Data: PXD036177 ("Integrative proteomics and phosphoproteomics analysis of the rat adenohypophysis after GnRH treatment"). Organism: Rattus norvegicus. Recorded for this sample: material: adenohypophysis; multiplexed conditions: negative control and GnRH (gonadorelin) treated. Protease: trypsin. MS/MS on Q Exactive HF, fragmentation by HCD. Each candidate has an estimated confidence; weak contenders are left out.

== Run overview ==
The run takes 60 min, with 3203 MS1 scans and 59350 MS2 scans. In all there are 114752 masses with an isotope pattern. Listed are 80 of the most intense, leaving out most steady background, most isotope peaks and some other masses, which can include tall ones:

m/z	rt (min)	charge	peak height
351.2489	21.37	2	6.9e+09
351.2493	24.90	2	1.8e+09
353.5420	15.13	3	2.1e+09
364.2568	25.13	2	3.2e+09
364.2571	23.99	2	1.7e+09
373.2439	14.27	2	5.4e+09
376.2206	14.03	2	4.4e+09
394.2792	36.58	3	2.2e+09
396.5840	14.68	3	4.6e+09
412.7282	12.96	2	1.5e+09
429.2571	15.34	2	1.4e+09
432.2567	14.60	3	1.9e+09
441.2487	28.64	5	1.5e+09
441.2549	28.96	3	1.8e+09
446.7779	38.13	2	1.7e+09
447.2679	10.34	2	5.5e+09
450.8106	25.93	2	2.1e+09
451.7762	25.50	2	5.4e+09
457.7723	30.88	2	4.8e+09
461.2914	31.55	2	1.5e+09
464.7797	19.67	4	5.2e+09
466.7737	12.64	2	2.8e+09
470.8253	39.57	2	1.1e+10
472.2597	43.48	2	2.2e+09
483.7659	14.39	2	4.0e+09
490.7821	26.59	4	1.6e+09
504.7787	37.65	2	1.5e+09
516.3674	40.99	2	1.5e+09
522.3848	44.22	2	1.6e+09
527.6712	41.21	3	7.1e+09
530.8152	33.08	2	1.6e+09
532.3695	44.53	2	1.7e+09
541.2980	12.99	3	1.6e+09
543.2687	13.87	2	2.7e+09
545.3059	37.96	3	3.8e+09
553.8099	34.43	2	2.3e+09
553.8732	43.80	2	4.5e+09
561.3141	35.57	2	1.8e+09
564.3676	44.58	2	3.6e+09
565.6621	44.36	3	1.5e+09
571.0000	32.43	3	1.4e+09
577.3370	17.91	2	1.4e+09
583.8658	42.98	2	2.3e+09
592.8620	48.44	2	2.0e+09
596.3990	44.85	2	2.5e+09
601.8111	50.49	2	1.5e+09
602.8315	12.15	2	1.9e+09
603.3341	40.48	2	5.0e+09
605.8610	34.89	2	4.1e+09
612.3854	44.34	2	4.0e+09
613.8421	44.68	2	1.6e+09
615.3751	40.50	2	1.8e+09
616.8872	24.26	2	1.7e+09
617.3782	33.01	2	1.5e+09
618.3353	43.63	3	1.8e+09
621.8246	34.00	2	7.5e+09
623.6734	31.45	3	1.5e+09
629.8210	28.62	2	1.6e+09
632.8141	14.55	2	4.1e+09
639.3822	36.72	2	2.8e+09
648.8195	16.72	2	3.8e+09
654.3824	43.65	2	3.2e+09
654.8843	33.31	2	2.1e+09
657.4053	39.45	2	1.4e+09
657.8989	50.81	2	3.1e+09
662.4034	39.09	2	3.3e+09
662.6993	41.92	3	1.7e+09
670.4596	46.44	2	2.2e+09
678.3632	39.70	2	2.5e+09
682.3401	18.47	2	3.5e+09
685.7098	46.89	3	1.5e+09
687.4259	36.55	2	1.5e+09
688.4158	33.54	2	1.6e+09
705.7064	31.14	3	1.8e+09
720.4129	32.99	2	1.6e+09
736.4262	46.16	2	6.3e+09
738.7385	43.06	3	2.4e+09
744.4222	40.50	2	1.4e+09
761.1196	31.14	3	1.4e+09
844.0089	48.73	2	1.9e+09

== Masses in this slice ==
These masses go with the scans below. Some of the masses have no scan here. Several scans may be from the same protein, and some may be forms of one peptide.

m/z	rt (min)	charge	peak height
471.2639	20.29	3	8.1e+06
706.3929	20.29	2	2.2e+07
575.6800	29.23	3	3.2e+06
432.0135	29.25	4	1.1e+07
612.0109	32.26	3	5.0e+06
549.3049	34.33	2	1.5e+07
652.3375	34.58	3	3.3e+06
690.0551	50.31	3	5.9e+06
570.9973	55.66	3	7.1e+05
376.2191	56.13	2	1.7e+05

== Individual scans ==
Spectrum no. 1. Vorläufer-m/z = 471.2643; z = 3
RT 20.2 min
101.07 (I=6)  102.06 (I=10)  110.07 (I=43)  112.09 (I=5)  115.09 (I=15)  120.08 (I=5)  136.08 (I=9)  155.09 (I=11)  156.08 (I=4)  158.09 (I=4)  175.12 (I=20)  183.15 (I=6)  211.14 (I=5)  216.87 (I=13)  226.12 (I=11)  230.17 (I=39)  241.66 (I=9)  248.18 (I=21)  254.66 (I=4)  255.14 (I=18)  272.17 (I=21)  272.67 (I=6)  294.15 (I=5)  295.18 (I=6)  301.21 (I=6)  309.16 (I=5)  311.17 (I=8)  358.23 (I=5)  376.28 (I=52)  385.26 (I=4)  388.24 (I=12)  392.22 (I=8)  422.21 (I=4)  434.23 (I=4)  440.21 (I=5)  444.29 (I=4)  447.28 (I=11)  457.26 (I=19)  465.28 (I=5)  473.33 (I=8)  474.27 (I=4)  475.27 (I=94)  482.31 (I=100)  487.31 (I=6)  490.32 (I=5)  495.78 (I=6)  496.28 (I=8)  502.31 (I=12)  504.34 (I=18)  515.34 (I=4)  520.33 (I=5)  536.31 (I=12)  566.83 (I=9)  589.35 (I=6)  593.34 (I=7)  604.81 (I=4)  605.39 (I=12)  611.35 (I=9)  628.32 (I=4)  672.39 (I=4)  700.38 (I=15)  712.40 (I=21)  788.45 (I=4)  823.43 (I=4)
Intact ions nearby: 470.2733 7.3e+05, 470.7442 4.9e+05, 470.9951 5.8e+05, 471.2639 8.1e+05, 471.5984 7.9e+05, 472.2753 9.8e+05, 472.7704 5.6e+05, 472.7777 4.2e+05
Fragment assignments: 101.07 Imm-Q, 102.06 Imm-E, 112.09 Imm-R-NH3, 158.09 y1-NH3, 175.12 y1, 183.15 internal PL-CO, 211.14 internal PL, 226.12 internal PQ, 230.17 tag ion, 241.66 y4^2+, 255.14 y2-NH3, 272.17 y2, 301.21 b1, 385.26 y3, 388.24 b2, 447.28 a3, 457.26 b3-H2O, 475.27 b3, 482.31 y4, 593.34 y5-H2O, 611.35 y5, 672.39 a5, 700.38 b5, 712.40 y6, 823.43 y7-NH3
Likeliest peptide: [TMT6plex]-ASSPQTEPLPR 99%
Source protein: Rab3 GTPase-activating protein non-catalytic subunit (Rab3gap2, Q5U1Z0)

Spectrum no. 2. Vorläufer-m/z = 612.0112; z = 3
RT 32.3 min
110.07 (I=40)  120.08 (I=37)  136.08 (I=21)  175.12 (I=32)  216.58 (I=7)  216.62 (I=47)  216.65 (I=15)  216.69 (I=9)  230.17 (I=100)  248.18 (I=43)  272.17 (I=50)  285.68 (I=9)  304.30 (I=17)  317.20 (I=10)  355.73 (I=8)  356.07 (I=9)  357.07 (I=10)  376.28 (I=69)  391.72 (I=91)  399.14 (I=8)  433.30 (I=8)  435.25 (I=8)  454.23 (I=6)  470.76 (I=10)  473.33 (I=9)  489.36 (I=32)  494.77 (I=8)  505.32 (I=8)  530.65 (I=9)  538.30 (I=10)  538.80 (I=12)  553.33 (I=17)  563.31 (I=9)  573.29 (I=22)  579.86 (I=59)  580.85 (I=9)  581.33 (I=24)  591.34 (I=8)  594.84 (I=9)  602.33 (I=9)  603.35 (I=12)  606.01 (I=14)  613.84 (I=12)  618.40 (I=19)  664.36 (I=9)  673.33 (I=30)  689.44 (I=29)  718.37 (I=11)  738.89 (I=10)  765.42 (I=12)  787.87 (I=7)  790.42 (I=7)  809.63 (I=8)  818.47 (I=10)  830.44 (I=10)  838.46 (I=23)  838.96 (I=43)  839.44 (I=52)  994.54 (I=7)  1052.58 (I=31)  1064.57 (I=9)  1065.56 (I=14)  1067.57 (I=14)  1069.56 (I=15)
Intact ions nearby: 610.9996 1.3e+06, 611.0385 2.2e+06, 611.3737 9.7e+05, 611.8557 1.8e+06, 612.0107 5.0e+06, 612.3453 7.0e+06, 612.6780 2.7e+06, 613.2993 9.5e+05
Fragment assignments: 120.08 Imm-F, 230.17 tag ion, 285.68 b3^2+, 317.20 b1, 376.28 y1, 391.72 b5^2+, 489.36 y2, 553.33 b3-NH3, 573.29 b8^2+, 606.01 precursor-H2O^3+, 618.40 y3, 673.33 b10^2+, 689.44 y4, 765.42 b5-NH3, 1052.58 y7
Likeliest peptide: [TMT6plex]-SPRPDSFEAEIK[TMT6plex] 99%
Source protein: Rab3 GTPase-activating protein non-catalytic subunit (Rab3gap2, Q5U1Z0)

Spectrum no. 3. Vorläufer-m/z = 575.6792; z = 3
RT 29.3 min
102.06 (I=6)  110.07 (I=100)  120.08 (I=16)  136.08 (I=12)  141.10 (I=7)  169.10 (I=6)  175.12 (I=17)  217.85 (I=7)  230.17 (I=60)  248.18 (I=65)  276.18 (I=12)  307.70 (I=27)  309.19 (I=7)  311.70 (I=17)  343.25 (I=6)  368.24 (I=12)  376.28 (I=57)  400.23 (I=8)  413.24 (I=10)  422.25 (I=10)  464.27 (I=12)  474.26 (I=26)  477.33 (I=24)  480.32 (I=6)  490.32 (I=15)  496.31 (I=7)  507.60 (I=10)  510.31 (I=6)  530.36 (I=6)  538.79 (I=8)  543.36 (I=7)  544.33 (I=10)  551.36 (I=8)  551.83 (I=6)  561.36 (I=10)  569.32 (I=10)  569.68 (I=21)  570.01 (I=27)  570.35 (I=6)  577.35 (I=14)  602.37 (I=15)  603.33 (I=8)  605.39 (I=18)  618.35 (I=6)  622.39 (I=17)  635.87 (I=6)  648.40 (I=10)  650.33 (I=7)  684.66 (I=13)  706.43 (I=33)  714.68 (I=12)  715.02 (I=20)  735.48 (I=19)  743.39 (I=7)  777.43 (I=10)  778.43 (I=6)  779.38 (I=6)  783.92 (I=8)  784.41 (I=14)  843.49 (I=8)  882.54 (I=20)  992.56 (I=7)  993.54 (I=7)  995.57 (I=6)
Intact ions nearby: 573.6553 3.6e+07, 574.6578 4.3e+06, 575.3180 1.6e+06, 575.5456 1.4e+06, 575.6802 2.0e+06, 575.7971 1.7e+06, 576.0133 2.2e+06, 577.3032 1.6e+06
Fragment assignments: 110.07 Imm-H, 120.08 Imm-F, 230.17 tag ion, 276.18 b3^2+, 311.70 b4^2+, 343.25 b1, 368.24 b5^2+, 376.28 y1, 413.24 y5-H2O^2+, 422.25 y5^2+, 477.33 y2, 510.31 b7^2+, 551.36 b3, 551.83 b8-H2O^2+, 569.68 precursor-H2O^3+, 570.01 precursor-NH3^3+, 605.39 y3, 622.39 b4, 706.43 y4, 735.48 b5, 843.49 y5, 882.54 b6
Likeliest peptide: [TMT6plex]-LAHALFHTQTK[TMT6plex] 99%
Source protein: Rab3 GTPase-activating protein non-catalytic subunit (Rab3gap2, Q5U1Z0)

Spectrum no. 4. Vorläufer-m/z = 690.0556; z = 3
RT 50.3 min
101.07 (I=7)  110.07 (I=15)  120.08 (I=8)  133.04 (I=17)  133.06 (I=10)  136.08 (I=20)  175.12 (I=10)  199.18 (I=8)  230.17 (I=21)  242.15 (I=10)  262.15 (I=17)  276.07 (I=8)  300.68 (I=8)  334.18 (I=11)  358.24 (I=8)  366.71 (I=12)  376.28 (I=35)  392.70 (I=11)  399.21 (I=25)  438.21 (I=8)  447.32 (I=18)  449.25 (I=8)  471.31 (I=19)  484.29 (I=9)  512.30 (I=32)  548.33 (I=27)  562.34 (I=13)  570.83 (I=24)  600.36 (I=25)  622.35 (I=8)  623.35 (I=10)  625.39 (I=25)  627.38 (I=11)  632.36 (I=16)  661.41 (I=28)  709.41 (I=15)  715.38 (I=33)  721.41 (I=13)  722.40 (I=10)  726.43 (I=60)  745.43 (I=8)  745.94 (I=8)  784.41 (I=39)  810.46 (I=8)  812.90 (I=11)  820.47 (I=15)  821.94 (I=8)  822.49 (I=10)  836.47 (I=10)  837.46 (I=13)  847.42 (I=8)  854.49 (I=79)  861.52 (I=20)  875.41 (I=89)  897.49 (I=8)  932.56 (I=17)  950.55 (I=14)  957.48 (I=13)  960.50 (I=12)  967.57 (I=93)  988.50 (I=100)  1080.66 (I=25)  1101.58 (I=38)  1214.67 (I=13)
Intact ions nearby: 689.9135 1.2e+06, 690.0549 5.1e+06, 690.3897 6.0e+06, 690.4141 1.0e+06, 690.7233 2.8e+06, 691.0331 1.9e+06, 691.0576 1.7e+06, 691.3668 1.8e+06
Fragment assignments: 101.07 Imm-Q, 110.07 Imm-H, 133.04 Imm-C(cam), 175.12 y1, 230.17 tag ion, 242.15 internal LQ, 262.15 y2, 276.07 internal DC[Carbamidomethyl], 399.21 y3, 471.31 b2, 484.29 y8^2+, 512.30 y4, 600.36 b3, 709.41 y6-NH3, 715.38 b4, 726.43 y6, 836.47 y7-H2O, 837.46 y7-NH3, 847.42 a5, 854.49 y7, 875.41 b5, 950.55 y8-NH3, 960.50 a6, 967.57 y8, 988.50 b6, 1080.66 y9, 1101.58 b7, 1214.67 b8
Likeliest peptide: [TMT6plex]-QLEDC[Carbamidomethyl]LILQTLLHSR 99%
Source protein: Rab3 GTPase-activating protein non-catalytic subunit (Rab3gap2, Q5U1Z0)

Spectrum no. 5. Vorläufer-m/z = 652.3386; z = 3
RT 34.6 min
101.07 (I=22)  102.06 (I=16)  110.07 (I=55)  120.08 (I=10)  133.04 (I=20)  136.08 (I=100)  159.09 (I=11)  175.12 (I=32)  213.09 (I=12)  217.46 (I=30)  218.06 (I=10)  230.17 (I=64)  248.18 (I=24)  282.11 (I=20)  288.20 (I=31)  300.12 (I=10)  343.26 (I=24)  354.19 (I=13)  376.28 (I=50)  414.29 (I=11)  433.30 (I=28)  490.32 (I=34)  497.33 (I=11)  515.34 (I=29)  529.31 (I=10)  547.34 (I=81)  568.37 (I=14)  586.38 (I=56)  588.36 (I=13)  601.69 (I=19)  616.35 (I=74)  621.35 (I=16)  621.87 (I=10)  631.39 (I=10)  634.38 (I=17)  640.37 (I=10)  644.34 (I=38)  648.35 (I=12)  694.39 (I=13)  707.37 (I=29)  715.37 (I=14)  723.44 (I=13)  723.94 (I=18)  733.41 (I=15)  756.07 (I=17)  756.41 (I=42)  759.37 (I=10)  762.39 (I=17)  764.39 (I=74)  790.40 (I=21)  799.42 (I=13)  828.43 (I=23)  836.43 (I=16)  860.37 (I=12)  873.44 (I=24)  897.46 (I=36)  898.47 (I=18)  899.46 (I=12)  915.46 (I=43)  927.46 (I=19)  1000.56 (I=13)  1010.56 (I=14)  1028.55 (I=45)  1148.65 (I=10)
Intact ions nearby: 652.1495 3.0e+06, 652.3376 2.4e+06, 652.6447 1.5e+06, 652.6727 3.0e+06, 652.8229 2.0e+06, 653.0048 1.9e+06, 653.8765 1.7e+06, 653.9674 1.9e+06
Fragment assignments: 102.06 Imm-E, 133.04 Imm-C(cam), 136.08 Imm-Y, 230.17 tag ion, 282.11 internal PDS-H2O, 300.12 internal PDS, 354.19 y5^2+, 376.28 y1, 433.30 y2, 490.32 y3, 547.34 y4, 616.35 b4, 707.37 y5, 764.39 y6, 828.43 b6, 897.46 b7-H2O, 915.46 b7, 927.46 y7, 1028.55 b8
Likeliest peptide: [TMT6plex]-SIGEPDSLYGC[Carbamidomethyl]GGGK[TMT6plex] 99%
Source protein: Serine-protein kinase ATM (Atm, A0ABK0LQX5)

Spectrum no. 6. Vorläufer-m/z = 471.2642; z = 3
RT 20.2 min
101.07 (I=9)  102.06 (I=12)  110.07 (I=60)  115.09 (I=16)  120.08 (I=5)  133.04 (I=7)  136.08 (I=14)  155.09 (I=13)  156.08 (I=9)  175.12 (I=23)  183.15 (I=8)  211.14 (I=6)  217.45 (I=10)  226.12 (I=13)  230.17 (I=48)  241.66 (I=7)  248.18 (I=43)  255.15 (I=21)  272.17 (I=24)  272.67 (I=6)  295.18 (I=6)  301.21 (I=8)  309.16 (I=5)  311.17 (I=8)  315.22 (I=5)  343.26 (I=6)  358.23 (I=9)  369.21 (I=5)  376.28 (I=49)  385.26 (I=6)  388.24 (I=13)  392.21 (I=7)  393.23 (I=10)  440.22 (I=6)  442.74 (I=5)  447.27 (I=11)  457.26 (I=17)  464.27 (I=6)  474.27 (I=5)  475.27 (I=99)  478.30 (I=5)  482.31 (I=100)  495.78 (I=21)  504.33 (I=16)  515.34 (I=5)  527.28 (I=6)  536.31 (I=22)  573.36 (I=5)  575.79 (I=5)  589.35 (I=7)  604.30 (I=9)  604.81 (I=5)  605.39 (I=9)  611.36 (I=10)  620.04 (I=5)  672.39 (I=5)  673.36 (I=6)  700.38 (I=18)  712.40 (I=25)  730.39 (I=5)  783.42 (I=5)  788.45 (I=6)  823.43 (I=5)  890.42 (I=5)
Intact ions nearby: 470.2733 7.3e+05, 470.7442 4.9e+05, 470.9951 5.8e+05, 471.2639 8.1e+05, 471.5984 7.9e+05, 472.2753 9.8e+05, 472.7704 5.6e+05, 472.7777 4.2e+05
Same precursor as scan 1 and at about the same time. The peaks in common include scan 1's b5, y1, y2, y3, y4, y4^2+, y5 and y6.
Fragment assignments: 101.07 Imm-Q, 102.06 Imm-E, 175.12 y1, 183.15 internal PL-CO, 211.14 internal PL, 226.12 internal PQ, 230.17 tag ion, 241.66 y4^2+, 255.15 y2-NH3, 272.17 y2, 301.21 b1, 385.26 y3, 388.24 b2, 447.27 a3, 457.26 b3-H2O, 475.27 b3, 482.31 y4, 611.36 y5, 672.39 a5, 700.38 b5, 712.40 y6, 783.42 b6-H2O, 823.43 y7-NH3
Likeliest peptide: [TMT6plex]-ASSPQTEPLPR 99%
Source protein: Rab3 GTPase-activating protein non-catalytic subunit (Rab3gap2, Q5U1Z0)

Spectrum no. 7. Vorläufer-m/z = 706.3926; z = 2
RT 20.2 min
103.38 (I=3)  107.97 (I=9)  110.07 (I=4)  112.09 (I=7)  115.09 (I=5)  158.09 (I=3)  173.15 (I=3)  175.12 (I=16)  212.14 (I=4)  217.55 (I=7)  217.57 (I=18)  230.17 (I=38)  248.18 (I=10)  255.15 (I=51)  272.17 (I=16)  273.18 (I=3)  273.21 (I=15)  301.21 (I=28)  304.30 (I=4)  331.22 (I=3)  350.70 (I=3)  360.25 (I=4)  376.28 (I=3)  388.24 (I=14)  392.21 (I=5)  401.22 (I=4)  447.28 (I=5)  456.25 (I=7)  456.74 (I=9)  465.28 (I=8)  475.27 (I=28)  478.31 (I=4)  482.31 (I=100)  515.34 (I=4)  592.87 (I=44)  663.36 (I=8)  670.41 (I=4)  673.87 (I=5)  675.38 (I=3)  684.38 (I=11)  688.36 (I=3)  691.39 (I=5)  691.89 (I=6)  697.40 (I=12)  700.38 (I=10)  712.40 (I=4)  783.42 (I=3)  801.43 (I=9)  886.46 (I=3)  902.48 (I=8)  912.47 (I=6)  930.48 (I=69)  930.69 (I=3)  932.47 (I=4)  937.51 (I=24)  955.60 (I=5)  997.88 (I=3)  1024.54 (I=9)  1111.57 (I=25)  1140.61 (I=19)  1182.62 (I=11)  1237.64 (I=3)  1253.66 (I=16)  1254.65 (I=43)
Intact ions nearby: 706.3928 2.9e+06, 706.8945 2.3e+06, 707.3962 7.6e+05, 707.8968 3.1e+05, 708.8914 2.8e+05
Same neutral mass as scan 6, in a different charge state and at about the same time. Shared peaks include scan 6's b1, b2, b3, b5, y1, y2, y4 and y6.
Fragment assignments: 112.09 Imm-R-NH3, 158.09 y1-NH3, 175.12 y1, 230.17 tag ion, 255.15 y2-NH3, 272.17 y2, 273.21 a1, 301.21 b1, 360.25 a2, 388.24 b2, 447.28 a3, 465.28 y4-NH3, 475.27 b3, 482.31 y4, 697.40 precursor-H2O^2+, 700.38 b5, 712.40 y6, 783.42 b6-H2O, 801.43 b6, 902.48 a7, 912.47 b7-H2O, 930.48 b7, 937.51 y8, 1024.54 y9, 1111.57 y10, 1140.61 b9
Likeliest peptide: [TMT6plex]-ASSPQTEPLPR 99%
Source protein: Rab3 GTPase-activating protein non-catalytic subunit (Rab3gap2, Q5U1Z0)

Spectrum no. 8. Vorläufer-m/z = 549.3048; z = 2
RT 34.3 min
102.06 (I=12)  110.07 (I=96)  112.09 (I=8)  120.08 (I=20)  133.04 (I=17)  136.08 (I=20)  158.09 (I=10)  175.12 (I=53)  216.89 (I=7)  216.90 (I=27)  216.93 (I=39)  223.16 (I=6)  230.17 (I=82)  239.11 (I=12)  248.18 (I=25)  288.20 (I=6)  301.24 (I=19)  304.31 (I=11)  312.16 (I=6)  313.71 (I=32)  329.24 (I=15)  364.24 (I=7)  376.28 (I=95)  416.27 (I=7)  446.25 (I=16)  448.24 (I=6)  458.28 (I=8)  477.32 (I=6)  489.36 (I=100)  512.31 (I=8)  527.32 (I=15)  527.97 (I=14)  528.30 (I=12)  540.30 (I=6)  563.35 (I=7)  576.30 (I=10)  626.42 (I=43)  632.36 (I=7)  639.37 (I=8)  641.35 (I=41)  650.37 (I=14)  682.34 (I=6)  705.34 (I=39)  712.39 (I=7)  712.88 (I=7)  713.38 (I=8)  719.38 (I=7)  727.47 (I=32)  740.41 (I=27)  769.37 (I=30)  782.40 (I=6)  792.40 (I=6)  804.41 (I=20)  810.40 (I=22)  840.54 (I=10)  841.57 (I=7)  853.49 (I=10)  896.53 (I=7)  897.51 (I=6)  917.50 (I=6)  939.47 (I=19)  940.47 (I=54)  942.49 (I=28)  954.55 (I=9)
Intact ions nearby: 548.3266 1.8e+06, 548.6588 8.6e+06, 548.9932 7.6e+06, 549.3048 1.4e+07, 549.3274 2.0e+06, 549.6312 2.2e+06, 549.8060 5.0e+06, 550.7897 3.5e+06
Fragment assignments: 112.09 Imm-R-NH3, 120.08 Imm-F, 133.04 Imm-C(cam), 158.09 y1-NH3, 175.12 y1, 230.17 tag ion, 288.20 y2, 301.24 a1, 329.24 b1, 416.27 b2, 448.24 y3, 540.30 precursor-H2O^2+, 563.35 b3, 632.36 b4-H2O, 650.37 b4, 682.34 y5, 769.37 y6, 792.40 b5-H2O, 810.40 b5
Likeliest peptide: [TMT6plex]-VSFSC[Carbamidomethyl]LR 99%
Source protein: Rab3 GTPase-activating protein non-catalytic subunit (Rab3gap2, Q5U1Z0)

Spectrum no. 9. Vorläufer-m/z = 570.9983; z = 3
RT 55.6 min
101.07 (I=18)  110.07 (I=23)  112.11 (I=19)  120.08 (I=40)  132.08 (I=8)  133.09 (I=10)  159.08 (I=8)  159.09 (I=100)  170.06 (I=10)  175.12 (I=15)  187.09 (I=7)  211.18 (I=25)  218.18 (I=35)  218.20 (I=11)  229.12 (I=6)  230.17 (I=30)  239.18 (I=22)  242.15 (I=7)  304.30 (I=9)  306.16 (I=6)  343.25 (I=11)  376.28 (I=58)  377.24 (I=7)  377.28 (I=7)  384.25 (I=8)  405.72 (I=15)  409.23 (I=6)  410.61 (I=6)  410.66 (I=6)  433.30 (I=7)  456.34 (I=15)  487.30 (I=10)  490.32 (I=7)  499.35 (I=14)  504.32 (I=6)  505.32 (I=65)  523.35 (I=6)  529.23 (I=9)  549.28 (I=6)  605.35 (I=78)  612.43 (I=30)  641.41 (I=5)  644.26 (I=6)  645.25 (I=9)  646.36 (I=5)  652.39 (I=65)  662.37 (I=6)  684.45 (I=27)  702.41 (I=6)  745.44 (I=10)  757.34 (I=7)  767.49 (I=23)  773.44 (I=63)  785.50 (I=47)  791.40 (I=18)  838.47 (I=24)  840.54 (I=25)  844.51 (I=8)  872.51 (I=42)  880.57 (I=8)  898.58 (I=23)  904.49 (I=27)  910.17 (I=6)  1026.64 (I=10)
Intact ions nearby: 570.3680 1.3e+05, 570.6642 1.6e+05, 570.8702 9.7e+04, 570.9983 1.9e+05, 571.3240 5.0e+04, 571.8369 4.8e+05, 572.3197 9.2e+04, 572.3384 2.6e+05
Fragment assignments: 120.08 Imm-F, 159.09 Imm-W, 229.12 internal LD, 230.17 tag ion, 376.28 y1, 377.24 b1, 487.30 y2-H2O, 490.32 b2, 505.32 y2, 605.35 b3, 652.39 y3, 702.41 b4, 773.44 b5, 838.47 y4, 844.51 a6, 872.51 b6
Likeliest peptide: [TMT6plex]-FLDPAVWFEK[TMT6plex] at M+1 99%
Source protein: Serine-protein kinase ATM (Atm, A0ABK0LQX5)

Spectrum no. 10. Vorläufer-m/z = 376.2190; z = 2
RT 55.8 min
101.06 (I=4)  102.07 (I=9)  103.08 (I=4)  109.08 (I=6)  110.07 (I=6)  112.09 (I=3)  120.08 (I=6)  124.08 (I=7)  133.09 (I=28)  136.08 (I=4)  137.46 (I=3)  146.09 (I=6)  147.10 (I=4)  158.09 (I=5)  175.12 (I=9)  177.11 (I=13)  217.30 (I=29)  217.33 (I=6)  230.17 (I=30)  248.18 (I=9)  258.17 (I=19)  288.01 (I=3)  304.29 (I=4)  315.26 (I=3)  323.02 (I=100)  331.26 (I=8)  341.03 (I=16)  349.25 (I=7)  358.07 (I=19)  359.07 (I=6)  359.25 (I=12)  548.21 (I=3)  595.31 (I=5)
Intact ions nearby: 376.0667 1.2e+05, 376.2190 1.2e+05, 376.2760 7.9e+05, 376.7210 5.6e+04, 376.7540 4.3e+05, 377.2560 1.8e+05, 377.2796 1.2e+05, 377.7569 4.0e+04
Fragment assignments: none made
Likeliest peptide: unassigned

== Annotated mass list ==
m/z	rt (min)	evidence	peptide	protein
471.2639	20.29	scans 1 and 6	[TMT6plex]-ASSPQTEPLPR	Rab3gap2
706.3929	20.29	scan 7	[TMT6plex]-ASSPQTEPLPR	Rab3gap2
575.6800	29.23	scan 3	[TMT6plex]-LAHALFHTQTK[TMT6plex]	Rab3gap2
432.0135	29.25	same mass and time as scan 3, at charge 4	[TMT6plex]-LAHALFHTQTK[TMT6plex]	Rab3gap2
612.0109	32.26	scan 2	[TMT6plex]-SPRPDSFEAEIK[TMT6plex]	Rab3gap2
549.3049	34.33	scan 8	[TMT6plex]-VSFSC[Carbamidomethyl]LR	Rab3gap2
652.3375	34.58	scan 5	[TMT6plex]-SIGEPDSLYGC[Carbamidomethyl]GGGK[TMT6plex]	Atm
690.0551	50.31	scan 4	[TMT6plex]-QLEDC[Carbamidomethyl]LILQTLLHSR	Rab3gap2
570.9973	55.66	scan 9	[TMT6plex]-FLDPAVWFEK[TMT6plex] at M+1	Atm
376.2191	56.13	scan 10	unlabelled	-

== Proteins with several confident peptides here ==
- Scans 1, 2, 3, 4, 6, 7 and 8: 5 peptides of Rab3 GTPase-activating protein non-catalytic subunit (Rab3gap2, Q5U1Z0). These scans cover residues 566-577, 602-608, 890-904, 912-922 and 1307-1317 of its 1386 residues.
- Scans 5 and 9: 2 peptides of Serine-protein kinase ATM (Atm, A0ABK0LQX5). These scans cover residues 2052-2066 and 2879-2888 of its 3096 residues.